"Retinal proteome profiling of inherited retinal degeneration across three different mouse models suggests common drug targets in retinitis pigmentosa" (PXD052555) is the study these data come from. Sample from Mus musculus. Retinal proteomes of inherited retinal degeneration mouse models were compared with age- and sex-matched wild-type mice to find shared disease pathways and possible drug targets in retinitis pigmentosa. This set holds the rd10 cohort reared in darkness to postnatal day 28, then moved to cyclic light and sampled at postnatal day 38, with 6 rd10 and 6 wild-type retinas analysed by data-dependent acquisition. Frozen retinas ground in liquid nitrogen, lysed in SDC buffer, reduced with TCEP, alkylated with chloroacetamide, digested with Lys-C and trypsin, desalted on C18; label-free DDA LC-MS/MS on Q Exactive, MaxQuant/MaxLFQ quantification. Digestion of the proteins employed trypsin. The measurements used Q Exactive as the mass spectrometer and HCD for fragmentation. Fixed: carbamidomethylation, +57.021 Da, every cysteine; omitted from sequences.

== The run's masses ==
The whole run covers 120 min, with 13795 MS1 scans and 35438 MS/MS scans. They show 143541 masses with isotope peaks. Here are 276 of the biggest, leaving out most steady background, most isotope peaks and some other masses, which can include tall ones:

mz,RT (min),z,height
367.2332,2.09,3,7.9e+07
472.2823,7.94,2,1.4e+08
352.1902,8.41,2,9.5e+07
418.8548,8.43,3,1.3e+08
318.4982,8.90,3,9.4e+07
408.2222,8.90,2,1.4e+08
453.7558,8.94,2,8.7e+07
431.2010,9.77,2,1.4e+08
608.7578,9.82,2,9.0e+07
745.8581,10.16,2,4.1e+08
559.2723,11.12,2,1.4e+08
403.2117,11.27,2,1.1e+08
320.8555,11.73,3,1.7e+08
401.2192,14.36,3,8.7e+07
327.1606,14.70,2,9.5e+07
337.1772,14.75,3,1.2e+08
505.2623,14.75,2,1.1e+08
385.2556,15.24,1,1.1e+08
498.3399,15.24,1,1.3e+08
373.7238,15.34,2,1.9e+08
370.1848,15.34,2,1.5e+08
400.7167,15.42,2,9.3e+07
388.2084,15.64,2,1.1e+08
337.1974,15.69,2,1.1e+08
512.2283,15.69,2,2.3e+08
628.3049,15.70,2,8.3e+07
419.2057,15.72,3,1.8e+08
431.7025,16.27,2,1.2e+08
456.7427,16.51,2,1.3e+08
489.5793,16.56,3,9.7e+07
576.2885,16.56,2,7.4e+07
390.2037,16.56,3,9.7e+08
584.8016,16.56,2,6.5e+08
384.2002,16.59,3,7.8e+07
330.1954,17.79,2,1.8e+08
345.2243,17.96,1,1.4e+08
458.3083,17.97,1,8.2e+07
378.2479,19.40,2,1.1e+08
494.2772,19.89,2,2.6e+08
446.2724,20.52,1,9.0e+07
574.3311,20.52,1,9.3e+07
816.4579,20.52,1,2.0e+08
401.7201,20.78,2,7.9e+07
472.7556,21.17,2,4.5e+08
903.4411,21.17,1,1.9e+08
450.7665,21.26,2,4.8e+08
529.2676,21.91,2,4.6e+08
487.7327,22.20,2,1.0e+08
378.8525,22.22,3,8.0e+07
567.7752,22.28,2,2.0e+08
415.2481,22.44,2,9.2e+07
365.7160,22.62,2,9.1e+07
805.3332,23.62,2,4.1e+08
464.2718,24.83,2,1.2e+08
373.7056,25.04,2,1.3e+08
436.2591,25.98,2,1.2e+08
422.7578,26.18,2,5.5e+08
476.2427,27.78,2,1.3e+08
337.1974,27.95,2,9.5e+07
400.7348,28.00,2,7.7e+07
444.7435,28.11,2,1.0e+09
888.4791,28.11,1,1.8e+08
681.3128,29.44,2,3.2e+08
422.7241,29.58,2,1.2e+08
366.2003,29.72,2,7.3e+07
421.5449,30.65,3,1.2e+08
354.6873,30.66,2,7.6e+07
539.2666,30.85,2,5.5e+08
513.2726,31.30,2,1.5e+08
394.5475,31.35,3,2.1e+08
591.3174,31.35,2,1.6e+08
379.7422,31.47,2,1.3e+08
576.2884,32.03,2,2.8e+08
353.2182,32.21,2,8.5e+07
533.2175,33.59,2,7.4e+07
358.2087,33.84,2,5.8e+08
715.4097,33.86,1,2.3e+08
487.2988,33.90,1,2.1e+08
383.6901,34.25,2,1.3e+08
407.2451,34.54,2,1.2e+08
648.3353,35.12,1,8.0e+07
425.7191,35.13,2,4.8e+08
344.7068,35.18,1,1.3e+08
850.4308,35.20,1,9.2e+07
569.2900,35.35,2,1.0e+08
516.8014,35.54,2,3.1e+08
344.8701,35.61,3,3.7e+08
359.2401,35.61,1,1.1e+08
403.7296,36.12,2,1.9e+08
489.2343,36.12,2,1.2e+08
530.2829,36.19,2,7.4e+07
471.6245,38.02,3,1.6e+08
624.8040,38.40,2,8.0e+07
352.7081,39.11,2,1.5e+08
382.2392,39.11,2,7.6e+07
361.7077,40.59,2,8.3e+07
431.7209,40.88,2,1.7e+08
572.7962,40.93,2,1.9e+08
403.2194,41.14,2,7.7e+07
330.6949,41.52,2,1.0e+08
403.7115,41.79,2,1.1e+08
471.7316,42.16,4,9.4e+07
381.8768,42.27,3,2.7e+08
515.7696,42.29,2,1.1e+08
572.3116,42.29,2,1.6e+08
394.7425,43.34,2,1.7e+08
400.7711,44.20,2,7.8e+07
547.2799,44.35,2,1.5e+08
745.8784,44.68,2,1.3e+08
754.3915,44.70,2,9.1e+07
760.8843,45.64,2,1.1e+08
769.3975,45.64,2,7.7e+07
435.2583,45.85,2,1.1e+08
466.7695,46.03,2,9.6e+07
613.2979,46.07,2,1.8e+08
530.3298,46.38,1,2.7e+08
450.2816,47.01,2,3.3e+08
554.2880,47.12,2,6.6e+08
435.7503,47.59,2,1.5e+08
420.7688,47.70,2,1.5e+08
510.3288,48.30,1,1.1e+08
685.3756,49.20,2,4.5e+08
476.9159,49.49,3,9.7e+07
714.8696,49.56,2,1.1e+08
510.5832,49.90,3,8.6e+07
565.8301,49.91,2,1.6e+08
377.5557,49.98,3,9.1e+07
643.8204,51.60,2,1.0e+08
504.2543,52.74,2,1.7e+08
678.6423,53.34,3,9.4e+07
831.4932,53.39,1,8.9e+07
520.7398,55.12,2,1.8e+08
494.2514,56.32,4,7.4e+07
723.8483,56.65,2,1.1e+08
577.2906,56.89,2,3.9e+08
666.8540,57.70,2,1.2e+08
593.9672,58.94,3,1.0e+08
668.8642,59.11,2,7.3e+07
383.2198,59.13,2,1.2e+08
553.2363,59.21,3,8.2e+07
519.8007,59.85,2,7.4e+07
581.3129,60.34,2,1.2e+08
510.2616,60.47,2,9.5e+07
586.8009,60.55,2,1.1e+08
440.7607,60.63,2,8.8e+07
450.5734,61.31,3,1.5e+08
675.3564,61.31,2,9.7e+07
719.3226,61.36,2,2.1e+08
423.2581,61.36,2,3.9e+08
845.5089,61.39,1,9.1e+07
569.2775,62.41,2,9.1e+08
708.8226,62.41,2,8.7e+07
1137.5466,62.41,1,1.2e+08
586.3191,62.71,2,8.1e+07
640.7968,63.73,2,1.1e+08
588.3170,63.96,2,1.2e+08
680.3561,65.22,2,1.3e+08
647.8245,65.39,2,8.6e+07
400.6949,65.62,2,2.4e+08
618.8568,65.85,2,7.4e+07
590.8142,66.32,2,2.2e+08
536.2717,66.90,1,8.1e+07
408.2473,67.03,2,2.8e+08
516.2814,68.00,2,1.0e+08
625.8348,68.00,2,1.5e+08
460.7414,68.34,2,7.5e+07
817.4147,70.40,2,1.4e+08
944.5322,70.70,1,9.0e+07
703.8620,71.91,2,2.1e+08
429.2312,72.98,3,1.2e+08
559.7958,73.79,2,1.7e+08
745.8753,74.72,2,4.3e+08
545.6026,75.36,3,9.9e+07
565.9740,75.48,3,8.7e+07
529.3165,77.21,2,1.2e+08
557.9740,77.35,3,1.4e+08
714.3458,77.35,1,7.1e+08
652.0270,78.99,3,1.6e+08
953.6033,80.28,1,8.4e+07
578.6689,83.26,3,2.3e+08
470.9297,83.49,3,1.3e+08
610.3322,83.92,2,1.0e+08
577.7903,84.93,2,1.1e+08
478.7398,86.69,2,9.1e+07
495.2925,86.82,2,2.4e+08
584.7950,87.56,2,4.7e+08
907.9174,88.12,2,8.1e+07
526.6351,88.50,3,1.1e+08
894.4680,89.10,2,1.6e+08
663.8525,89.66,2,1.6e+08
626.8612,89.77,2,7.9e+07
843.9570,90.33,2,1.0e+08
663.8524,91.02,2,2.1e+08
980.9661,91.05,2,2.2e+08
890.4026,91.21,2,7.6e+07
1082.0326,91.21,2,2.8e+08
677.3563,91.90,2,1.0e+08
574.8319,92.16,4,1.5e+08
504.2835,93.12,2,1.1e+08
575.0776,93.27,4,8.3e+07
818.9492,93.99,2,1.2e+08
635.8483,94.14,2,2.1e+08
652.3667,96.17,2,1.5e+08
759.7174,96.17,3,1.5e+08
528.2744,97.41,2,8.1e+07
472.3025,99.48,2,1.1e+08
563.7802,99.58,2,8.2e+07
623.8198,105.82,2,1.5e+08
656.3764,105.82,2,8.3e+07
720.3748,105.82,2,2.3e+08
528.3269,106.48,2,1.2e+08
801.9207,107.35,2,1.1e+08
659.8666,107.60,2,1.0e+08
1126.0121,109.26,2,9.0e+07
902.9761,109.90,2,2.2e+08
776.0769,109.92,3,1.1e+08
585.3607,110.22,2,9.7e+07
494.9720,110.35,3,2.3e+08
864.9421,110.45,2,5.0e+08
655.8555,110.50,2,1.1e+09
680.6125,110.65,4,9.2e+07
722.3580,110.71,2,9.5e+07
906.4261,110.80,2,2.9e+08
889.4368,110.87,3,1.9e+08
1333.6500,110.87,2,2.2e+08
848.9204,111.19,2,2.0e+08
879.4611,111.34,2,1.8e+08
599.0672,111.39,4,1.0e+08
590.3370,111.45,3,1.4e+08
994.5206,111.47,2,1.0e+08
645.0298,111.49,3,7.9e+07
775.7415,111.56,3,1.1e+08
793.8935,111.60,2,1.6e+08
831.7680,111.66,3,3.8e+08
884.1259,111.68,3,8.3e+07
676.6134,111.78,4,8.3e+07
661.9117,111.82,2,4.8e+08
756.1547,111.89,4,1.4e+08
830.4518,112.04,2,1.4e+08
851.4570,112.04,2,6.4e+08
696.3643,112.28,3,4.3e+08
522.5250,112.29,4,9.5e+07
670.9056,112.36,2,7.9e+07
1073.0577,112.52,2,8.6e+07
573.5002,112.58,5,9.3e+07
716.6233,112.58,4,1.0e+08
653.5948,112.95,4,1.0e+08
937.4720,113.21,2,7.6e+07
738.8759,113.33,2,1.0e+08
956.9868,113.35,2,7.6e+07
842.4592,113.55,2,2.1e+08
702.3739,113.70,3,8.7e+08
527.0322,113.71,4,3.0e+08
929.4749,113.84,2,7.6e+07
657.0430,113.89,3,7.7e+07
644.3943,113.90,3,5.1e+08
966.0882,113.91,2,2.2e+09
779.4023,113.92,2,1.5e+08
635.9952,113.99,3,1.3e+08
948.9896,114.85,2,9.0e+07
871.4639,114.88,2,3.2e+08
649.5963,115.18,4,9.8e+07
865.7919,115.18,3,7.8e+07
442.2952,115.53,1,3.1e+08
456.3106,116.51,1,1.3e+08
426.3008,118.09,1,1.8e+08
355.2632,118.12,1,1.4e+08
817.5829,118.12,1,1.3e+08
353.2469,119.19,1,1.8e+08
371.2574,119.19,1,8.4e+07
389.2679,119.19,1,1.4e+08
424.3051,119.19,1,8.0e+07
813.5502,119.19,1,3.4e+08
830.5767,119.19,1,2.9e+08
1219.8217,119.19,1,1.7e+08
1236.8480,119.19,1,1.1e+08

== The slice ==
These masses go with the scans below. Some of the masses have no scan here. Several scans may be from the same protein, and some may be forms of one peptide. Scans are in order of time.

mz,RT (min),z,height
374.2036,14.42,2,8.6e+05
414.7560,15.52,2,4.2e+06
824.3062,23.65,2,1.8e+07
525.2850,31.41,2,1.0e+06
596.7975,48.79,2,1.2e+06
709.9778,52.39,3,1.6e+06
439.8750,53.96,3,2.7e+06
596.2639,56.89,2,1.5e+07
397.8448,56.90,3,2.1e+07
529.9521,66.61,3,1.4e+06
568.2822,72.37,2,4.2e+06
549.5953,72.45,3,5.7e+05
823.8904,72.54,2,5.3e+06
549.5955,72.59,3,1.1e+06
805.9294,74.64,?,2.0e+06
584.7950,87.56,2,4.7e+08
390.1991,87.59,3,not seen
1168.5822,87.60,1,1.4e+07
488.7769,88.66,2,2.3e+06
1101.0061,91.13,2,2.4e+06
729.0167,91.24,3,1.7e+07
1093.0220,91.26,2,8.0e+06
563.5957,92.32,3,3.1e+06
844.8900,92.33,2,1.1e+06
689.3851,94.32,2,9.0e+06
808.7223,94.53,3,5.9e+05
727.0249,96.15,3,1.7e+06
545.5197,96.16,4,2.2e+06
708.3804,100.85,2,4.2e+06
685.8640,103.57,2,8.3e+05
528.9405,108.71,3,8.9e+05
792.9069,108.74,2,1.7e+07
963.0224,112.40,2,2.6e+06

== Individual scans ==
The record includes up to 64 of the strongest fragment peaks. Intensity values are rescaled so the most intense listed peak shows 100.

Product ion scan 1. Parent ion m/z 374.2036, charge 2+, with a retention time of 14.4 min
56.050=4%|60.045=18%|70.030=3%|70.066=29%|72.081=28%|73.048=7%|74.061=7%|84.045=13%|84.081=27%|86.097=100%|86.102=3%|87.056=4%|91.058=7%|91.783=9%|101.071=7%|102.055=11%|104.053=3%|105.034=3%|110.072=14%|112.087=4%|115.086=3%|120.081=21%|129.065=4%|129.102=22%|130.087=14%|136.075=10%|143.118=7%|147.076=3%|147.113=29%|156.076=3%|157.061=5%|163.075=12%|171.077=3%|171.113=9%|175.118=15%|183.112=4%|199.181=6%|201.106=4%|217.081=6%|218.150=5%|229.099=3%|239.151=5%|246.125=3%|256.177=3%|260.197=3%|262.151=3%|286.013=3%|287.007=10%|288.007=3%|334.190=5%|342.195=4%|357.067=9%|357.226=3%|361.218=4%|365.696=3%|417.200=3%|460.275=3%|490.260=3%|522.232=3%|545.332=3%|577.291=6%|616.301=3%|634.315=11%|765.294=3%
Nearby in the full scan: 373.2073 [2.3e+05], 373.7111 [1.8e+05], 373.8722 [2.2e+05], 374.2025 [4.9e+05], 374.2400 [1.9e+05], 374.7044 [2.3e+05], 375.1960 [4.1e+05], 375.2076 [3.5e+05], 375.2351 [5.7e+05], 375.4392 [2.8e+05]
Ranking:
- LGSEVSR - 99%
What each peak is: immonium S 60.045 | immonium V 72.081 | immonium E-H2O 84.045 | immonium L/I 86.097 | immonium E 102.055 | immonium R-NH3 112.087 | a2 143.118 | b2 171.113 | y1 175.118 | y2 262.151 | y3 361.218 | y4 490.260 | y5 577.291 | y6-H2O 616.301 | y6 634.315

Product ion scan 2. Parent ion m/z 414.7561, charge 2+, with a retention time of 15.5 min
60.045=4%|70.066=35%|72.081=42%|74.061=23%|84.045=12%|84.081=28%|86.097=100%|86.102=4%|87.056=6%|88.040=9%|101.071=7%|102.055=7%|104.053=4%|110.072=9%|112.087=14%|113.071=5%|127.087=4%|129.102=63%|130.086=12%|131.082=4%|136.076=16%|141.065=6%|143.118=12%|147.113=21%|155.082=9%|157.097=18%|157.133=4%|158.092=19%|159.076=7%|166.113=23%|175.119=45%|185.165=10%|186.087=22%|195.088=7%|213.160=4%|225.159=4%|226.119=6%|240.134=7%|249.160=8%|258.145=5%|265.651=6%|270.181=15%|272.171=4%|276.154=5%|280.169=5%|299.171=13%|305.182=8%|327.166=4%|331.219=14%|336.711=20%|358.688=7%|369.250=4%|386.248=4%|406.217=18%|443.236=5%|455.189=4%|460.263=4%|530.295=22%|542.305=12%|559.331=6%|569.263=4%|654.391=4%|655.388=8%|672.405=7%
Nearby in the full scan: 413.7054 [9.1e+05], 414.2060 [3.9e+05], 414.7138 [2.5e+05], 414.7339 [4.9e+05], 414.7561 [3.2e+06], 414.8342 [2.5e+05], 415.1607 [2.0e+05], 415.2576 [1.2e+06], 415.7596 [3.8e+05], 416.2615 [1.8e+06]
Ranking:
- GVIVERR - 99%
What each peak is: immonium V 72.081 | immonium E-H2O 84.045 | immonium L/I 86.097 | immonium E 102.055 | immonium R-NH3 112.087 | a2 129.102 | b2 157.097 | y1-NH3 158.092 | y1 175.119 | internal VI-CO 185.165 | internal VI 213.160 | b3 270.181 | y4++ 280.169 | y2 331.219 | y5++ 336.711 | b4 369.250 | y6++ 386.248 | y3-NH3 443.236 | y3 460.263 | y4-NH3 542.305 | y4 559.331 | b6 654.391 | y5-NH3 655.388

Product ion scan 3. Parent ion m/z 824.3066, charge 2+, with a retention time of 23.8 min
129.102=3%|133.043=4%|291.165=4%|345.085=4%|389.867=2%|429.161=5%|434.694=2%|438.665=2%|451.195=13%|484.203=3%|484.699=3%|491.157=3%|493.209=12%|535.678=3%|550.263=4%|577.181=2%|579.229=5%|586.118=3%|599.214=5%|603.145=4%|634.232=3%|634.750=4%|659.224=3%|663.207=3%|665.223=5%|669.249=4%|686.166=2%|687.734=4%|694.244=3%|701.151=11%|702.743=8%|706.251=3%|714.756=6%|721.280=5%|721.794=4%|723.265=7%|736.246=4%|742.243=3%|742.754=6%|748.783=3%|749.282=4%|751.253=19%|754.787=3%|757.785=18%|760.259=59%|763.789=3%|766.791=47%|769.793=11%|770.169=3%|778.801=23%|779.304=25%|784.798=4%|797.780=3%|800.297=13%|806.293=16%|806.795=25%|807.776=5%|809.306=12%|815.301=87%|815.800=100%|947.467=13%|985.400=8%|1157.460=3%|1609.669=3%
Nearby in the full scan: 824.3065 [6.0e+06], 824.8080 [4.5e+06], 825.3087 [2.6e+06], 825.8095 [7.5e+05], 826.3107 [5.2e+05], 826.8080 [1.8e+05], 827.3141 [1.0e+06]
Ranking:
- DSCQGDSGGPVVCSGK with a calcium ion in place of two protons (+37.947 Da) (unlocalised) - 40%
What each peak is: y1-H2O 129.102 | immonium C(cam) 133.043 | y3 291.165 | b3-H2O 345.085 | y4 451.195 | b4 491.157 | y5 550.263 | y12++ 579.229 | y13-NH3++ 634.750 | b6 701.151 | y14-NH3++ 714.756 | y14++ 723.265 | y15-H2O++ 757.785 | y15++ 766.791 | b7-H2O 770.169 | parent-H2O++ 815.301 | parent-NH3++ 815.800 | y10 947.467 | y12 1157.460

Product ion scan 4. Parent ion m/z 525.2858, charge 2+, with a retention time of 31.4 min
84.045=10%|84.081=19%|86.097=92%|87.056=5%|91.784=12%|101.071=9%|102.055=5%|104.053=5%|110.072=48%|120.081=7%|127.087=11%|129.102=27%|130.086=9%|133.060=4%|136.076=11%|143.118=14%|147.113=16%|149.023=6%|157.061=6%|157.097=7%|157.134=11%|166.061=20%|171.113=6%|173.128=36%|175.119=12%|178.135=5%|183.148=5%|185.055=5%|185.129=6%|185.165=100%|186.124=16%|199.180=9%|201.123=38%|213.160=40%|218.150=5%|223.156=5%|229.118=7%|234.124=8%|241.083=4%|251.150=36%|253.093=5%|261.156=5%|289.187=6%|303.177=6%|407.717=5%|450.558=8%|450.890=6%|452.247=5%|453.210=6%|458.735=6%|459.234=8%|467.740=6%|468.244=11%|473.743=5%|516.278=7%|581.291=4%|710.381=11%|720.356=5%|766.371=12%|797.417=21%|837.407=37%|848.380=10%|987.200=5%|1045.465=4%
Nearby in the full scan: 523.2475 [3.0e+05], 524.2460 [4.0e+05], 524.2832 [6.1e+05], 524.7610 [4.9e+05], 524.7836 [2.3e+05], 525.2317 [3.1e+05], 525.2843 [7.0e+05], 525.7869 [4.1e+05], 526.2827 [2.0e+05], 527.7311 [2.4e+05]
Ranking:
- VLAGQEYAAK - 99%
What each peak is: immonium E-H2O 84.045 | immonium K-NH3 84.081 | immonium L/I 86.097 | immonium Q 101.071 | immonium E 102.055 | y1-H2O 129.102 | y1-NH3 130.086 | immonium Y 136.076 | y1 147.113 | internal LA-CO 157.134 | internal LA 185.129 | a2 185.165 | y2-NH3 201.123 | b2 213.160 | y2 218.150 | y3 289.187 | y4 452.247 | parent-H2O++ 516.278 | y5 581.291 | y7 766.371 | y8 837.407

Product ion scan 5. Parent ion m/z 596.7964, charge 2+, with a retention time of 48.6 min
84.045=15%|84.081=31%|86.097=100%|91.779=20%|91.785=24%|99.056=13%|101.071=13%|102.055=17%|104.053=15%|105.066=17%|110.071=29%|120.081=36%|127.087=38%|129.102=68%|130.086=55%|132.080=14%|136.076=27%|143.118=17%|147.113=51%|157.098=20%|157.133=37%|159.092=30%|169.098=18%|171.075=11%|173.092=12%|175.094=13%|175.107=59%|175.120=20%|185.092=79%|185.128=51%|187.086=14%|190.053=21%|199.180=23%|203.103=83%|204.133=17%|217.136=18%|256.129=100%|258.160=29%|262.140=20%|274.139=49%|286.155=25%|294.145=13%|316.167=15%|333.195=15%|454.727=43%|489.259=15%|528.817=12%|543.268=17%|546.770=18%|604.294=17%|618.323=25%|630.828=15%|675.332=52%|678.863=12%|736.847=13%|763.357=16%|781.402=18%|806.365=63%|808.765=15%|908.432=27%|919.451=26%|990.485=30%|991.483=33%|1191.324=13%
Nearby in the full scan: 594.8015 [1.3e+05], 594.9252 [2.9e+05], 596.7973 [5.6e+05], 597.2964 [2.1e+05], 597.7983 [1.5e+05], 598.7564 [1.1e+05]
Ranking:
- TTAIMADNIDK - 99%
What each peak is: immonium K-NH3 84.081 | immonium L/I 86.097 | immonium M 104.053 | y1-H2O 129.102 | y1-NH3 130.086 | y1 147.113 | internal AI-CO 157.133 | internal TA 173.092 | a2 175.107 | b2-H2O 185.092 | internal AI 185.128 | b2 203.103 | b3-H2O 256.129 | y2 262.140 | b3 274.139 | internal AIM 316.167 | y5 604.294 | y6 675.332 | y7 806.365 | y8 919.451 | y9 990.485 | y9 isotope 991.483

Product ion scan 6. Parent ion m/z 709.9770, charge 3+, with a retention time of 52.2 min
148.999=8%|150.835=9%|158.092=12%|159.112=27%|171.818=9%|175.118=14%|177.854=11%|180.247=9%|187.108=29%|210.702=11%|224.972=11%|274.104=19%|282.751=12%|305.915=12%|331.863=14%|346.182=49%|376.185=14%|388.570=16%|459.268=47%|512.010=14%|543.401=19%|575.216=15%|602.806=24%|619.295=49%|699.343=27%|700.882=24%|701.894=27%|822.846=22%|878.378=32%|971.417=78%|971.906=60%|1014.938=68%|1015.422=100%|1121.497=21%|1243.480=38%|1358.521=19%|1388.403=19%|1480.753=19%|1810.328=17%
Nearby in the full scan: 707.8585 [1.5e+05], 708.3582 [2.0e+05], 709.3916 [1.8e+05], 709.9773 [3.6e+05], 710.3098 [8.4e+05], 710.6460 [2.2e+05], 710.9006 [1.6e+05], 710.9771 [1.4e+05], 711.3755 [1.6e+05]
Ranking:
- VSGELQRN[Deamidated]GYDCECLGGGR - 90%
What each peak is: y1-NH3 158.092 | a2 159.112 | y1 175.118 | b2 187.108 | internal SGE 274.104 | y4 346.182 | y5 459.268 | y6 619.295 | y15++ 878.378 | y17++ 971.417 | y18++ 1014.938 | y11 1243.480 | y12 1358.521

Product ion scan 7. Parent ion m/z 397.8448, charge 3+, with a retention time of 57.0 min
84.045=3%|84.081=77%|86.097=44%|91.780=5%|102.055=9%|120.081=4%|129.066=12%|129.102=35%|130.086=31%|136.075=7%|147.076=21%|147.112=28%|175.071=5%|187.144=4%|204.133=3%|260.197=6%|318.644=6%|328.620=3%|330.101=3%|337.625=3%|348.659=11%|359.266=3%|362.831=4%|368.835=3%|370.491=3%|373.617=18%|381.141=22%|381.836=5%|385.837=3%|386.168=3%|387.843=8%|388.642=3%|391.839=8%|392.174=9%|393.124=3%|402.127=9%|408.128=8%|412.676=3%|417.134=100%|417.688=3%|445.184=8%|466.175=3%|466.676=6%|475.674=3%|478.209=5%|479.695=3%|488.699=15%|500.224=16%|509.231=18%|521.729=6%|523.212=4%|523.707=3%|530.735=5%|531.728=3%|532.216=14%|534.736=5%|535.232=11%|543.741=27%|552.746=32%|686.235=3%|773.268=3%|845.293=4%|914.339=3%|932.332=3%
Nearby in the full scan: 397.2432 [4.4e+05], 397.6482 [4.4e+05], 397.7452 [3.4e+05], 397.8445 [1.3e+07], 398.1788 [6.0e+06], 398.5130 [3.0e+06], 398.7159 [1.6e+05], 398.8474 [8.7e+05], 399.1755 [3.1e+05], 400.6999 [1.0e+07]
Ranking:
- SSGTSYPDVLK and a calcium ion in place of two protons (+37.947 Da), position not fixed by the fragments - 90%
What each peak is: immonium K-NH3 84.081 | immonium L/I 86.097 | y1-H2O 129.102 | y1-NH3 130.086 | immonium Y 136.075 | a2 147.076 | y1 147.112 | b2 175.071 | y2 260.197 | y3 359.266 | y10+++ 368.835 | parent-H2O+++ 391.839 | parent-NH3+++ 392.174 | y9-H2O++ 500.224 | y9++ 509.231 | y10-H2O++ 543.741 | y10++ 552.746 | b9 932.332

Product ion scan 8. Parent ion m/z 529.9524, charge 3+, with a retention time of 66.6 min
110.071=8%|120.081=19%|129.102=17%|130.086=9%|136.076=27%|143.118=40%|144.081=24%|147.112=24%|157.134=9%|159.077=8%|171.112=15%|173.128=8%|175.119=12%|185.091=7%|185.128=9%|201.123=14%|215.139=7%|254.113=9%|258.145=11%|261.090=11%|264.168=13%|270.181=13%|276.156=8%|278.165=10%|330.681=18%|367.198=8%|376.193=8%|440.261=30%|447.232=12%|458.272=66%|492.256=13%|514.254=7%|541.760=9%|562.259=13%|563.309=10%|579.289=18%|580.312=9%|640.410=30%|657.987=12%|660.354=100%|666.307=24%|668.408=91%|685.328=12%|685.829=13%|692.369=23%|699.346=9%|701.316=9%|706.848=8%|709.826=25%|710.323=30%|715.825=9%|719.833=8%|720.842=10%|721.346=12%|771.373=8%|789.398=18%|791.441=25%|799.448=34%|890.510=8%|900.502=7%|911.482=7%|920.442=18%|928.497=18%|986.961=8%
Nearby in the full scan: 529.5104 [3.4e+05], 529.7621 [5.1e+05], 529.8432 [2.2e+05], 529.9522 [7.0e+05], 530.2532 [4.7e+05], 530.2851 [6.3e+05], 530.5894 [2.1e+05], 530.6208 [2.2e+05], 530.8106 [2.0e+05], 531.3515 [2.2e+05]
Ranking:
- RITSPLMEPSSIEK - 99%
What each peak is: y1-H2O 129.102 | y1-NH3 130.086 | y1 147.112 | internal SI-CO 173.128 | internal SP 185.091 | internal SI 201.123 | internal IT 215.139 | y2-H2O 258.145 | internal ME 261.090 | y2 276.156 | b5++ 278.165 | y6++ 330.681 | b4-H2O 440.261 | b4 458.272 | internal PSSIE 514.254 | y5 563.309 | a6 640.410 | y6 660.354 | b6 668.408 | y7 789.398 | b7 799.448 | a8 900.502 | y8 920.442 | b8 928.497

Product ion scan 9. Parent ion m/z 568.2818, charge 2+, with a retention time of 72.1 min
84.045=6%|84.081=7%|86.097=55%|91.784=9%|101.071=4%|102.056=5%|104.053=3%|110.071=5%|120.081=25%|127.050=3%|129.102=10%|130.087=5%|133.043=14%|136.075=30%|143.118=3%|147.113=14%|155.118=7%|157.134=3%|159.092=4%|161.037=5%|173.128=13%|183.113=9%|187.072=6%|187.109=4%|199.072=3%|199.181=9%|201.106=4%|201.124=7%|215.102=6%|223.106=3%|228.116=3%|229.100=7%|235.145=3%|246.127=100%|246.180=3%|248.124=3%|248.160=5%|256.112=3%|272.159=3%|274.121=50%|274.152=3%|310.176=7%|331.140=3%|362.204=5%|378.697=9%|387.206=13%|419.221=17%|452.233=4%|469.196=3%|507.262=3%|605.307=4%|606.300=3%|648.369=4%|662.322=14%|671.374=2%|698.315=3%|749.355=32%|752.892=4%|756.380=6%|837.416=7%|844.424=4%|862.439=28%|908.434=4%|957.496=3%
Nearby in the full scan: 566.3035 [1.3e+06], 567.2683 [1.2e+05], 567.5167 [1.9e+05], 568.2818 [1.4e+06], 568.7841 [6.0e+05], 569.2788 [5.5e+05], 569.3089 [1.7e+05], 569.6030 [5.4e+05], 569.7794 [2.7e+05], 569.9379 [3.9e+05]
Ranking:
- CLISGWGNTK - 99%
What each peak is: immonium K-NH3 84.081 | immonium L/I 86.097 | y1-H2O 129.102 | y1-NH3 130.087 | a1 133.043 | y1 147.113 | immonium W 159.092 | internal IS-CO 173.128 | internal IS-H2O 183.113 | internal IS 201.124 | a2 246.127 | y2 248.160 | b2-H2O 256.112 | b2 274.121 | internal SGW 331.140 | y3 362.204 | b3 387.206 | y4 419.221 | y5 605.307 | y6 662.322 | y7 749.355 | y8-H2O 844.424 | y8 862.439

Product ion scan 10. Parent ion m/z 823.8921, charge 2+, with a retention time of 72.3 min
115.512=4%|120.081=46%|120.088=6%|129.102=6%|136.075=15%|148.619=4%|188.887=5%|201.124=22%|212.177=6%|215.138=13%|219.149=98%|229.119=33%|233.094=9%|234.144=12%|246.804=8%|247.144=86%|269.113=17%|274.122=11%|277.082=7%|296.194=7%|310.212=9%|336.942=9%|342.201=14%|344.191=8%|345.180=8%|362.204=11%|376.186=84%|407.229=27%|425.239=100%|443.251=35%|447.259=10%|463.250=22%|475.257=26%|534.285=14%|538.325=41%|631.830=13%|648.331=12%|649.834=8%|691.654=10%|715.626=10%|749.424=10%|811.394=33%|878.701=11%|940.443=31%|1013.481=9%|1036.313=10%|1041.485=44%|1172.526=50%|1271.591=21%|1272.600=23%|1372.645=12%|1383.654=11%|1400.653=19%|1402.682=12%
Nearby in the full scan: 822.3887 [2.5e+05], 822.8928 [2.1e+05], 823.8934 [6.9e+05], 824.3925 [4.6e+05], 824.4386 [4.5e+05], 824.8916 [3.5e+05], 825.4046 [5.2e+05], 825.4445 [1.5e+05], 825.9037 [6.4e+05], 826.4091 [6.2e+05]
Ranking:
- FVEVMTEYNATQSK - 99%
What each peak is: immonium F 120.081 | y1-H2O 129.102 | immonium Y 136.075 | internal VE-CO 201.124 | a2 219.149 | internal VE 229.119 | internal MT 233.094 | y2 234.144 | b2 247.144 | y3-H2O 344.191 | y3-NH3 345.180 | y3 362.204 | b3 376.186 | a4 447.259 | y4 463.250 | b4 475.257 | y5 534.285 | y6 648.331 | y7 811.394 | y8 940.443 | y9 1041.485 | y10 1172.526 | y11 1271.591 | y11 isotope 1272.600

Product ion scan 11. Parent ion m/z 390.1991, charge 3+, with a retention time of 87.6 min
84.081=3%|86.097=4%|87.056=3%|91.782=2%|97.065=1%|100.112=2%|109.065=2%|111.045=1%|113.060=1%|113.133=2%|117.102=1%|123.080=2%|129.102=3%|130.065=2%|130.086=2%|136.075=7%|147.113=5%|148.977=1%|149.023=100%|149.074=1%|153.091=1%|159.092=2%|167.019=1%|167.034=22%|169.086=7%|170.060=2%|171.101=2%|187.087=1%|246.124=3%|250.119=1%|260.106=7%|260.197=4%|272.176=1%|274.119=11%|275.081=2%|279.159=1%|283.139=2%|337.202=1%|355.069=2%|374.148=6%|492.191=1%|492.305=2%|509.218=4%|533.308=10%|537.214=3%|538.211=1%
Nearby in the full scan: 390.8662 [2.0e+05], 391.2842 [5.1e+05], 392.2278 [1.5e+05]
Ranking:
- VCNYVSWIK - 99%
What each peak is: immonium K-NH3 84.081 | immonium L/I 86.097 | immonium N 87.056 | y1-H2O 129.102 | y1-NH3 130.086 | immonium Y 136.075 | y1 147.113 | immonium W 159.092 | b2 260.106 | y2 260.197 | b3 374.148 | a4 509.218 | y4 533.308 | b4 537.214

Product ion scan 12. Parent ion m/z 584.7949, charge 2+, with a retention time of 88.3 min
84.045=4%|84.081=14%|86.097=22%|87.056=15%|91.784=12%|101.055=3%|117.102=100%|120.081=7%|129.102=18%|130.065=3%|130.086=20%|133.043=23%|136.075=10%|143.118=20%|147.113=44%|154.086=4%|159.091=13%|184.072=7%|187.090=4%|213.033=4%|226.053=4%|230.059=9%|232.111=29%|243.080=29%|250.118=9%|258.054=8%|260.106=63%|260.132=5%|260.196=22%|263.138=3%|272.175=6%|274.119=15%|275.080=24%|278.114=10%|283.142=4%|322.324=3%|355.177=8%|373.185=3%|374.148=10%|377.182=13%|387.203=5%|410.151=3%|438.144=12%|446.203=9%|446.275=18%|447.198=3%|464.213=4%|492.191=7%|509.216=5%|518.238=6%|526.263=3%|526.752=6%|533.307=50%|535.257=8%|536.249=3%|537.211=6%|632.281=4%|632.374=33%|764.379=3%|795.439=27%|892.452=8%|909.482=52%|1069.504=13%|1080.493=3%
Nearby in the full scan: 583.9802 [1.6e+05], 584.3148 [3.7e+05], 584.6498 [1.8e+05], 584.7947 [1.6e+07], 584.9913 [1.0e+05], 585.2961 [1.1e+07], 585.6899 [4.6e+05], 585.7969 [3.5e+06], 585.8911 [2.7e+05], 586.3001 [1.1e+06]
Same neutral mass as scan 11, in a different charge state. Shared peaks include scan 11's b2, b3, b4, y1, y2 and y4.
Ranking:
- VCNYVSWIK - 99%
What each peak is: immonium K-NH3 84.081 | immonium L/I 86.097 | immonium N 87.056 | y1-H2O 129.102 | y1-NH3 130.086 | immonium C(cam) 133.043 | immonium Y 136.075 | y1 147.113 | immonium W 159.091 | a2 232.111 | internal NY-CO 250.118 | b2 260.106 | y2 260.196 | internal YV 263.138 | internal SW 274.119 | internal CN 275.080 | internal NY 278.114 | internal VSW-H2O 355.177 | internal VSW 373.185 | b3 374.148 | internal NYV 377.182 | internal SWI 387.203 | internal CNY 438.144 | y3 446.275 | internal NYVS 464.213 | a4 509.216 | y8-NH3++ 526.752 | y4 533.307 | y8++ 535.257 | internal YVSW 536.249 | b4 537.211 | y5 632.374 | y6 795.439 | y7-NH3 892.452 | y7 909.482 | y8 1069.504

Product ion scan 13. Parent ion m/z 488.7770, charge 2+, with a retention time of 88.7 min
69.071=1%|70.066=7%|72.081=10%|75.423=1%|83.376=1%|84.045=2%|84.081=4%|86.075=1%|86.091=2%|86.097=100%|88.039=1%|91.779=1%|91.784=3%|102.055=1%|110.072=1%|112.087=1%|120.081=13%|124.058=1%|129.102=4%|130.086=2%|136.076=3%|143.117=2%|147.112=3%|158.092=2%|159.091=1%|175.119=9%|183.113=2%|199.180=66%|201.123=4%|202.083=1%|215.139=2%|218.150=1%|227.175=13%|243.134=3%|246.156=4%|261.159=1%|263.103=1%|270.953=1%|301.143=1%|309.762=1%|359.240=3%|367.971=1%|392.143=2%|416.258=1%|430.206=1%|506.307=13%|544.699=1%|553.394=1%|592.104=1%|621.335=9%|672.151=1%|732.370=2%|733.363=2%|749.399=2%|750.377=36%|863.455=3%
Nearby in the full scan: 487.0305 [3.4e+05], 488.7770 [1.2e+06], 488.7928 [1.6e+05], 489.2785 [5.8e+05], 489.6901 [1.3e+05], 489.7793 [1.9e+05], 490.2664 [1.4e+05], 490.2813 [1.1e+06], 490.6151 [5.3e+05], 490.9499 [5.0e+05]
Ranking:
- LIEDFLAR - 99%
What each peak is: immonium E-H2O 84.045 | immonium L/I 86.097 | immonium D 88.039 | immonium E 102.055 | immonium R-NH3 112.087 | immonium F 120.081 | y1-NH3 158.092 | y1 175.119 | a2 199.180 | internal IE-CO 215.139 | b2 227.175 | internal IE 243.134 | y2 246.156 | internal FL 261.159 | internal DF 263.103 | y3 359.240 | internal EDF 392.143 | y4 506.307 | y5 621.335 | y6-H2O 732.370 | y6 750.377 | y7 863.455

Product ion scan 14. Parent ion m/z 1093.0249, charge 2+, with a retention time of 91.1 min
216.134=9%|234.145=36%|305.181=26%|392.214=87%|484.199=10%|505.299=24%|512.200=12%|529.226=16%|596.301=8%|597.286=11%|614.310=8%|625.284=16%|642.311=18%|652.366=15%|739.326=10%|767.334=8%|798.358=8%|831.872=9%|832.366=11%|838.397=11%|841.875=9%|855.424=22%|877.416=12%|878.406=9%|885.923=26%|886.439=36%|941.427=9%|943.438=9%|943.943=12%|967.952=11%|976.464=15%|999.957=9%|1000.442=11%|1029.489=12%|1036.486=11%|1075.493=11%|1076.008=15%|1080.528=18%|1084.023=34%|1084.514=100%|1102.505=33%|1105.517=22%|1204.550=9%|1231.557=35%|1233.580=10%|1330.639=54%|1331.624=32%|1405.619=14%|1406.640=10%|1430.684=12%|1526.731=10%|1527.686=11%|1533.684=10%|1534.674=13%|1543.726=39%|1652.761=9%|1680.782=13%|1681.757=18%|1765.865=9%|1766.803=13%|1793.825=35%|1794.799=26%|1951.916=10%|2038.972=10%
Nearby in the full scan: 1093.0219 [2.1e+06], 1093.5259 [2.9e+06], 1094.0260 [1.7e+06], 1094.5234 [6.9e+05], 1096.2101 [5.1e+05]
Ranking:
- LGEDNINVVEGNEQFISASK plus a sodium ion in place of a proton (+21.982 Da), site not determined - 90%
What each peak is: y2-H2O 216.134 | y2 234.145 | y3 305.181 | y4 392.214 | y5 505.299 | b5-NH3 512.200 | b5 529.226 | b6-NH3 625.284 | b6 642.311 | y6 652.366 | b7-NH3 739.326 | b8-NH3 838.397 | b8 855.424 | y16-NH3++ 877.416 | y16++ 885.923 | y17++ 943.438 | y17++ isotope 943.943 | y19++ 1036.486 | y10 1080.528 | parent-H2O++ 1084.023 | parent-NH3++ 1084.514 | b10 1105.517 | y11 1231.557 | y12 1330.639 | b13 1405.619 | y14-NH3 1526.731 | b14 1533.684 | y14 1543.726 | b16 1793.825 | b18 1951.916 | b19 2038.972

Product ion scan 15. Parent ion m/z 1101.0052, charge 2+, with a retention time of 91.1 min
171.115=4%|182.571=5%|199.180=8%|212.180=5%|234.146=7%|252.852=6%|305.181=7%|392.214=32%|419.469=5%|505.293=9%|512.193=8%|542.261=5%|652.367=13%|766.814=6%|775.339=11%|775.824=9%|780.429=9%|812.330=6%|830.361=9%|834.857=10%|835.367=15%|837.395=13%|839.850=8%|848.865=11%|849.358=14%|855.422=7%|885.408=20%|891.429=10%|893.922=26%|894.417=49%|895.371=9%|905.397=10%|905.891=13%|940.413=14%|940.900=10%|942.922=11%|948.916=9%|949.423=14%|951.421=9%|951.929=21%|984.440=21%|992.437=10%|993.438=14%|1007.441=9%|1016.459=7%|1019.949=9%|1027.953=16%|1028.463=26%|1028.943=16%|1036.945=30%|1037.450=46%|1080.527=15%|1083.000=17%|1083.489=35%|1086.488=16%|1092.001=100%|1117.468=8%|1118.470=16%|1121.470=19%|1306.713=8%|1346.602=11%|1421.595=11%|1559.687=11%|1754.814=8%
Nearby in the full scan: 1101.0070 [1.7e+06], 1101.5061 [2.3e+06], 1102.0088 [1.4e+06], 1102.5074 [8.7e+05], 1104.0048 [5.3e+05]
Against scan 14, the neutral mass is about 15.96 Da heavier. Recurring here: that scan's b8, y2, y3, y4, y5, y6 and y10. Moved by the same mass, divided by the ion's charge: that scan's b10 to 1121.470, b13 to 1421.595, y12 to 1346.602, y14 to 1559.687, y16++ to 893.922.
Ranking:
- LGEDNINVVEGNEQFISASK with a calcium ion in place of two protons (+37.947 Da); the site is not settled - 90%
What each peak is: b2 171.115 | y2 234.146 | y3 305.181 | y4 392.214 | y5 505.293 | b5-NH3 512.193 | y6 652.367 | y7 780.429 | b8-H2O 837.395 | b8 855.422 | y16-NH3++ 885.408 | y16++ 893.922 | y16++ isotope 894.417 | y17-NH3++ 942.922 | y17++ 951.421 | y18-NH3++ 1007.441 | y10 1080.527 | parent-H2O++ 1092.001 | b10 1121.470 | y12 1346.602 | b13 1421.595 | y14 1559.687

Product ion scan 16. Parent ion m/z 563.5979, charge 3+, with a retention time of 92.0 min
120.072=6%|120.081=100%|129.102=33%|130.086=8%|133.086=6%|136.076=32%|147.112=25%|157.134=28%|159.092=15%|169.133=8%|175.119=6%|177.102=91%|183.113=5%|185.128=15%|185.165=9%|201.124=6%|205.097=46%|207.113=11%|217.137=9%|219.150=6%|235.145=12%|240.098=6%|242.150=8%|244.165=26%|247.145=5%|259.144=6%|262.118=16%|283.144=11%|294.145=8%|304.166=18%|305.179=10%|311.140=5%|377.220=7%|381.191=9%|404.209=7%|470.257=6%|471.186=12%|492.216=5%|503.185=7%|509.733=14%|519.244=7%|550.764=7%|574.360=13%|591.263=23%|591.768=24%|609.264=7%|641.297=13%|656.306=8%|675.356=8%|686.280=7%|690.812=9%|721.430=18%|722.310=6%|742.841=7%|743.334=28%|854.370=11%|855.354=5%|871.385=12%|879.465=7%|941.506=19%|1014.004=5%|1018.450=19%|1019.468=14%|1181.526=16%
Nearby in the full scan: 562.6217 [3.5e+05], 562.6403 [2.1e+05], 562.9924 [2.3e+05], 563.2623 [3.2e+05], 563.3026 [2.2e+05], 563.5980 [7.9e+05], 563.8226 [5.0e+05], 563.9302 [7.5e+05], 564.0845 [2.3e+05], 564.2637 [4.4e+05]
Ranking:
- GFGFVYFQSHDAADK - 90%
What each peak is: immonium F 120.081 | y1-H2O 129.102 | y1-NH3 130.086 | immonium Y 136.076 | y1 147.112 | a2 177.102 | b2 205.097 | internal FV-CO 219.150 | internal FV 247.145 | b3 262.118 | internal YF-CO 283.144 | internal GFV 304.166 | internal YF 311.140 | y4 404.209 | y9++ 509.733 | y5 519.244 | y10++ 591.263 | y10++ isotope 591.768 | y6 656.306 | y13++ 742.841 | y7 743.334 | y8-NH3 854.370 | y8 871.385 | y9 1018.450 | y10 1181.526

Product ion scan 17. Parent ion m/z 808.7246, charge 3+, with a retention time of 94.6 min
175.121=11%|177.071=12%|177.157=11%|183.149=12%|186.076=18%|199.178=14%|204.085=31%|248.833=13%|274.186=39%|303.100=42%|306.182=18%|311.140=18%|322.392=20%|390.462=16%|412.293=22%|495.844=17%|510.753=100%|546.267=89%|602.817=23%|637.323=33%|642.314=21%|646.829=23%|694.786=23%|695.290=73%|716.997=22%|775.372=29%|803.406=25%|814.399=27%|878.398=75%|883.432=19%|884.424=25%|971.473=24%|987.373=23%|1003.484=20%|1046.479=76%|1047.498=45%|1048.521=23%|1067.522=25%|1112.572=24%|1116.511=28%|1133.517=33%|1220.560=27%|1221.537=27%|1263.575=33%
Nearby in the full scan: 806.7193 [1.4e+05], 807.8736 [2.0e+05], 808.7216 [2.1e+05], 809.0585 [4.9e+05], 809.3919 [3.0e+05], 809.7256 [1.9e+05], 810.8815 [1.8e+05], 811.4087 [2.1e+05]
Ranking:
- [Acetyl]-MEVPRLDHALSSPSSPCEEIK - 90%
What each peak is: b2 303.100 | b8++ 510.753 | b9++ 546.267 | b10++ 602.817 | b5-H2O 637.323 | y6 775.372 | b7 883.432 | b8-NH3 1003.484 | y9 1046.479 | y10 1133.517 | y11 1220.560

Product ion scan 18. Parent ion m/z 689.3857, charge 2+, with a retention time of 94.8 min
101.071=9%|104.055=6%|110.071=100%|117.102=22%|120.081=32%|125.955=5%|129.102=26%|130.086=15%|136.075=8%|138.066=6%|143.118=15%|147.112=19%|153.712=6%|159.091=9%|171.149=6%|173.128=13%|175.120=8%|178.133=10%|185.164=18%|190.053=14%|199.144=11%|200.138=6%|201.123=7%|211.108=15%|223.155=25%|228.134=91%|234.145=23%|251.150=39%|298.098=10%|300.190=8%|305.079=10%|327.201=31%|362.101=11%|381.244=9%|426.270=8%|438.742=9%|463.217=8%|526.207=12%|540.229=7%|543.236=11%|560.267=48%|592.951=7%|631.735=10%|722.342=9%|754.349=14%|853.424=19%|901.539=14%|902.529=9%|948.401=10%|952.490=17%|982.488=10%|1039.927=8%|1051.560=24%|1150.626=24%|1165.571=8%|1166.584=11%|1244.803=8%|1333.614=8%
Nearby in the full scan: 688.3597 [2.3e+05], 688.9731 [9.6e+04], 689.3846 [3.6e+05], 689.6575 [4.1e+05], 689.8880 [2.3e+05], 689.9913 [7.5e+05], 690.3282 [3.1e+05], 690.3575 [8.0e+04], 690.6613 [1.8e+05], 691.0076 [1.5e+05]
Ranking:
- VQVVVTVLDYDK - 99%
What each peak is: immonium Q 101.071 | y1-H2O 129.102 | y1-NH3 130.086 | immonium Y 136.075 | y1 147.112 | a2 200.138 | b2-NH3 211.108 | b2 228.134 | internal VVT 300.190 | b3 327.201 | b4 426.270 | y4 540.229 | y7 853.424 | y8 952.490 | y9 1051.560 | y10 1150.626
Likely also present: HLNEIDLFHCIDPNDSK/3 at m/z 689.66, with y2 234.145 | b2 251.150 | y5 560.267 | b6 722.342 | y8 948.401 | b8 982.488

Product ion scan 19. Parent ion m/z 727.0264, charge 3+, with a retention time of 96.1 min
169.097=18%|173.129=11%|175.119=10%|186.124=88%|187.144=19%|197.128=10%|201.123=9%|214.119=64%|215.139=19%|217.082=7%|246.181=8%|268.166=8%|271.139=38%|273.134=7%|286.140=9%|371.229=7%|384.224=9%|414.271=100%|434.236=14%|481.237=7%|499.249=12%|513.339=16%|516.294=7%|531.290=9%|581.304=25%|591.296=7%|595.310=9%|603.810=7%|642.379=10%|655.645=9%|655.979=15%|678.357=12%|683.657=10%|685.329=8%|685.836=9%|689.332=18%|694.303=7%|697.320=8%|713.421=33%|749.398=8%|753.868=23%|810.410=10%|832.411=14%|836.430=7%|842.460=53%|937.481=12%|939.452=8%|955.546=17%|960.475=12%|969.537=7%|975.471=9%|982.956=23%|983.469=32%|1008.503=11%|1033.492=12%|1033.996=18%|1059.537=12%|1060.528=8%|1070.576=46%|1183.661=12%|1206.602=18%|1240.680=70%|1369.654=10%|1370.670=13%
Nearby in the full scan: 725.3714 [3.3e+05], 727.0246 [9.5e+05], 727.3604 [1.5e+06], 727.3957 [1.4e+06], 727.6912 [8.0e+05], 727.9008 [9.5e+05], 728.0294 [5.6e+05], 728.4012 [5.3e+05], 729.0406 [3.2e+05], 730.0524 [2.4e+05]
Ranking:
- ITSEELHYFVQNHFTSAR - 99%
What each peak is: y1 175.119 | a2 187.144 | b2-H2O 197.128 | b2 215.139 | y4 434.236 | y5 581.304 | y10++ 603.810 | y16+++ 655.645 | y16+++ isotope 655.979 | y11++ 685.329 | y11++ isotope 685.836 | y17+++ 689.332 | y12++ 753.868 | b7 810.410 | y7 832.411 | y15++ 939.452 | y8 960.475 | y16++ 982.956 | y17++ 1033.492 | y17++ isotope 1033.996 | y9 1059.537 | y10 1206.602 | y11 1369.654

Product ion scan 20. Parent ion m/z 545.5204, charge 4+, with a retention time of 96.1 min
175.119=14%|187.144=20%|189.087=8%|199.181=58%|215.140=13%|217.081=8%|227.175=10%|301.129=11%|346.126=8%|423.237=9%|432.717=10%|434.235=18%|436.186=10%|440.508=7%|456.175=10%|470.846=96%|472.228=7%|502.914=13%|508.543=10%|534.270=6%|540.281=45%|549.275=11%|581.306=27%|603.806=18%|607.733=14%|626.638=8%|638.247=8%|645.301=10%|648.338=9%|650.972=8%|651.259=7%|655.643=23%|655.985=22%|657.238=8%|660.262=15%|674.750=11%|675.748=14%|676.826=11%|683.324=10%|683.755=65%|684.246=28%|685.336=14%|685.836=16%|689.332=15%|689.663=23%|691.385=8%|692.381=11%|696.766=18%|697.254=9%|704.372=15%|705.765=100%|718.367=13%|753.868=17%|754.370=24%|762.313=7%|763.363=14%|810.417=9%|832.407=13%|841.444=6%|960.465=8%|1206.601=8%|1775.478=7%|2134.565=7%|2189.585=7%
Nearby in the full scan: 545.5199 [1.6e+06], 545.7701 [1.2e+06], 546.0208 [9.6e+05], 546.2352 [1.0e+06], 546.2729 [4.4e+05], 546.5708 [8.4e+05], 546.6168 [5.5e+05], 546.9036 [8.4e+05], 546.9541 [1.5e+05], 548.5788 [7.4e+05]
The same neutral mass as scan 19, at another charge and at about the same time. Recurring here: scan 19's y7, y8, y10, y10++, y11++, y12++, y16+++ and y17+++.
Ranking:
- ITSEELHYFVQNHFTSAR - 99%
What each peak is: y1 175.119 | a2 187.144 | b2 215.140 | internal SEE 346.126 | y4 434.235 | y8-NH3++ 472.228 | y12+++ 502.914 | y5 581.306 | y10++ 603.806 | y15+++ 626.638 | b16+++ 645.301 | y16+++ 655.643 | y11-NH3++ 676.826 | y11++ 685.336 | y11++ isotope 685.836 | y17+++ 689.332 | y17+++ isotope 689.663 | y6 718.367 | y12++ 753.868 | y12++ isotope 754.370 | y13++ 810.417 | y7 832.407 | y8 960.465 | y10 1206.601
Likely also present: QTFERLVDVICEK/3 at m/z 546.28, with y3 436.186 | y4 549.275 | y5 648.338 | y6 763.363

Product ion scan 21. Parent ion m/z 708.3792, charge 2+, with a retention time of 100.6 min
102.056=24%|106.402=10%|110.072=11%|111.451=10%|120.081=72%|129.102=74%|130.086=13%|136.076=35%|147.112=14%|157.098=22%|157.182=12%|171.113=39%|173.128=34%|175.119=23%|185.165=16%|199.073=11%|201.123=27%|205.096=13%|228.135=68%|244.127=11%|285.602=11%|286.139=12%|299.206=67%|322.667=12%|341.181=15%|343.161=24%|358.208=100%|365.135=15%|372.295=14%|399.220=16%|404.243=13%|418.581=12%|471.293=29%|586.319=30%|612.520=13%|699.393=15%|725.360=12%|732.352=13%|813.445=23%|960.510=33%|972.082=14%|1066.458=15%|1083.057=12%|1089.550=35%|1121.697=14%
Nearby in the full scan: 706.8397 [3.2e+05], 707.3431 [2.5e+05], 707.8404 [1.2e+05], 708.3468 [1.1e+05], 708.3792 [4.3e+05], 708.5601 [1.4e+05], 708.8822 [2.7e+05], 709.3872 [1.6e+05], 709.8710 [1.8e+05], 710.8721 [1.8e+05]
Ranking:
- LGGVEFNIDLPNK - 99%
What each peak is: immonium E 102.056 | immonium F 120.081 | y1-H2O 129.102 | y1-NH3 130.086 | y1 147.112 | internal GV 157.098 | b2 171.113 | b3 228.135 | y2-NH3 244.127 | internal GVE 286.139 | y3-NH3 341.181 | internal NID 343.161 | y3 358.208 | y4 471.293 | y5 586.319 | y6 699.393 | y7 813.445 | y8 960.510 | y9 1089.550

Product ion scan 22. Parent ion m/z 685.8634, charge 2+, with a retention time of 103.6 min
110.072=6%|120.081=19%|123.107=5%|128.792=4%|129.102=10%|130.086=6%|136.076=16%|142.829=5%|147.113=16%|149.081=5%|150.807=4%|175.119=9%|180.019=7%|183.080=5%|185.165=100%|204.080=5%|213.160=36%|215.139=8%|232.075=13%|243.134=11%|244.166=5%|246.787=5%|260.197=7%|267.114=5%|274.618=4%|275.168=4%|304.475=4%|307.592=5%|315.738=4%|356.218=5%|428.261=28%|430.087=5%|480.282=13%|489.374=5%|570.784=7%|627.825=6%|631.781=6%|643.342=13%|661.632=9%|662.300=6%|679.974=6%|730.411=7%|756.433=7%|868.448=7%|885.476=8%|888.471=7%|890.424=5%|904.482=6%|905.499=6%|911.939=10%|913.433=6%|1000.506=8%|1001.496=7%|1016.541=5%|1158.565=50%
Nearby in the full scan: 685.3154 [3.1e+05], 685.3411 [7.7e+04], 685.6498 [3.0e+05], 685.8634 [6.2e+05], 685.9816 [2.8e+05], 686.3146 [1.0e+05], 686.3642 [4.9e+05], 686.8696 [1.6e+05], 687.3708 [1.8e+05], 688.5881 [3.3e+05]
Ranking:
- VLGTDELYGYLK - 99%
What each peak is: y1-H2O 129.102 | y1-NH3 130.086 | immonium Y 136.076 | y1 147.113 | a2 185.165 | b2 213.160 | internal EL-CO 215.139 | internal EL 243.134 | y2 260.197 | y4 480.282 | y10-H2O++ 570.784 | y5 643.342 | y6 756.433 | y7-NH3 868.448 | y7 885.476 | y8 1000.506 | y10 1158.565

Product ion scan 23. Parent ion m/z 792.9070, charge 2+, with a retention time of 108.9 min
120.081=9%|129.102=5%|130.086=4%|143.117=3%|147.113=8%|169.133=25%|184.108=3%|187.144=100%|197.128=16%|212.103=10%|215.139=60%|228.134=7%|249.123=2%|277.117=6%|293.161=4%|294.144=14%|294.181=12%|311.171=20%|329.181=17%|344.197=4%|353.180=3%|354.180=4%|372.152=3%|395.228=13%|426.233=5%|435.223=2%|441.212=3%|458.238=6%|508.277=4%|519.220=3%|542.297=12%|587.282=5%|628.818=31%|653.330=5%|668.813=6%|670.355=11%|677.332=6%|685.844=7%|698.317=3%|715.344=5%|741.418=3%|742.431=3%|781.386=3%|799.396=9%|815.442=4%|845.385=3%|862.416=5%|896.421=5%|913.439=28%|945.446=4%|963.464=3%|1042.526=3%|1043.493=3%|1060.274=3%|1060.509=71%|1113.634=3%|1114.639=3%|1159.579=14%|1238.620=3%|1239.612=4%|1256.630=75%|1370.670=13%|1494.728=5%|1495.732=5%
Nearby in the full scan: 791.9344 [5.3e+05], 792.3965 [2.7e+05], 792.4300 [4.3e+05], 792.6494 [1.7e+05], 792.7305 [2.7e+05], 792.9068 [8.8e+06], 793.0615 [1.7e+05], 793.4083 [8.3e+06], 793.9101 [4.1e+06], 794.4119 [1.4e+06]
Ranking:
- TLNPVFNEQFTFK - 99%
What each peak is: immonium F 120.081 | y1-H2O 129.102 | y1-NH3 130.086 | y1 147.113 | internal NP-CO 184.108 | a2 187.144 | b2-H2O 197.128 | internal NP 212.103 | b2 215.139 | internal LN 228.134 | internal FT 249.123 | y2 294.181 | b3-H2O 311.171 | b3 329.181 | internal PVF 344.197 | internal NEQ 372.152 | y3 395.228 | b4 426.233 | internal NPVF 458.238 | b5-NH3 508.277 | internal FNEQ 519.220 | y4 542.297 | internal PVFNE 587.282 | y10++ 628.818 | y5-NH3 653.330 | y5 670.355 | y11-NH3++ 677.332 | y11++ 685.844 | internal PVFNEQ 715.344 | y6-H2O 781.386 | y6 799.396 | y7-NH3 896.421 | y7 913.439 | y8 1060.509 | y9 1159.579 | y10-H2O 1238.620 | y10-NH3 1239.612 | y10 1256.630 | y11 1370.670

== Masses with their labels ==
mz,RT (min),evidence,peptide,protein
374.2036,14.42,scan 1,LGSEVSR,Relch
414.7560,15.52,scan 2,GVIVERR,Slc12a5
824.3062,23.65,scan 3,DSCQGDSGGPVVCSGK + a calcium ion in place of two protons (+37.947 Da) (site open) (only a guess),"PRSS1 of Bos taurus, a contaminant, if the peptide is right"
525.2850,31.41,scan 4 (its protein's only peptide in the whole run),VLAGQEYAAK,Camk2a (rests on one peptide)
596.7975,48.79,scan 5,TTAIMADNIDK,Obp1b
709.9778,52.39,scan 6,VSGELQRN[Deamidated]GYDCECLGGGR,Phpt1
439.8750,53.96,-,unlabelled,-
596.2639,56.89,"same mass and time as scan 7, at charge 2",SSGTSYPDVLK with a calcium ion in place of two protons (+37.947 Da); the site is not settled,"PRSS1 of Bos taurus, a contaminant"
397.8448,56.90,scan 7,"SSGTSYPDVLK plus a calcium ion in place of two protons (+37.947 Da), site not determined","PRSS1 of Bos taurus, a contaminant"
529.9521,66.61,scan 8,RITSPLMEPSSIEK,Psma5
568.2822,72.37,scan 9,CLISGWGNTK,"PRSS1 of Bos taurus, a contaminant"
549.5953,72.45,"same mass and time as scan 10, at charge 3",FVEVMTEYNATQSK,Stx1b
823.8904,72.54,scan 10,FVEVMTEYNATQSK,Stx1b
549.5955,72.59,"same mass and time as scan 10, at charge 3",FVEVMTEYNATQSK,Stx1b
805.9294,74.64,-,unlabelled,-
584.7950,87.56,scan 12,VCNYVSWIK,"PRSS1 of Bos taurus, a contaminant"
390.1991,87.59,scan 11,VCNYVSWIK,"PRSS1 of Bos taurus, a contaminant"
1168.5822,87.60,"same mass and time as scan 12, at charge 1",VCNYVSWIK,"PRSS1 of Bos taurus, a contaminant"
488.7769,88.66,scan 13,LIEDFLAR,Trappc3
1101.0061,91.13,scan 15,LGEDNINVVEGNEQFISASK + a calcium ion in place of two protons (+37.947 Da) (site open),"PRSS1 of Bos taurus, a contaminant"
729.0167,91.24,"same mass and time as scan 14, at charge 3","LGEDNINVVEGNEQFISASK, carrying a sodium ion in place of a proton (+21.982 Da) at an undetermined site","PRSS1 of Bos taurus, a contaminant"
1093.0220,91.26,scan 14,"LGEDNINVVEGNEQFISASK, carrying a sodium ion in place of a proton (+21.982 Da) at an undetermined site","PRSS1 of Bos taurus, a contaminant"
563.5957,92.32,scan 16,GFGFVYFQSHDAADK,Hnrnpa0
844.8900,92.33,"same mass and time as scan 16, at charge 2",GFGFVYFQSHDAADK,Hnrnpa0
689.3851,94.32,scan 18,VQVVVTVLDYDK,Syt1 (or a close relative)
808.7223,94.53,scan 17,[Acetyl]-MEVPRLDHALSSPSSPCEEIK,Phyhipl
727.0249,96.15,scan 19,ITSEELHYFVQNHFTSAR,Uqcrc2
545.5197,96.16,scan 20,ITSEELHYFVQNHFTSAR,Uqcrc2
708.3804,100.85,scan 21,LGGVEFNIDLPNK,Atox1
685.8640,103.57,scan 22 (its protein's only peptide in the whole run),VLGTDELYGYLK,Csnk2a2 (rests on one peptide)
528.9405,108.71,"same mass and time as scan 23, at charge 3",TLNPVFNEQFTFK,Syt1
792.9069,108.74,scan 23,TLNPVFNEQFTFK,Syt1
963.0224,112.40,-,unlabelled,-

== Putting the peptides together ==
- Scans 7, 9, 11, 12, 14 and 15: 4 peptides of Serine protease 1 (PRSS1, P00760, Bos taurus), a common contaminant. These scans cover residues 73-92, 139-159 and 232-240 of its 246 residues. Scan 3 may belong here too.
- Scans 18 and 23: 2 peptides of Synaptotagmin-1 (Syt1, P46096). These scans cover residues 201-213 and 355-366 of its 421 residues. 1 of the peptides could also come from a close relative.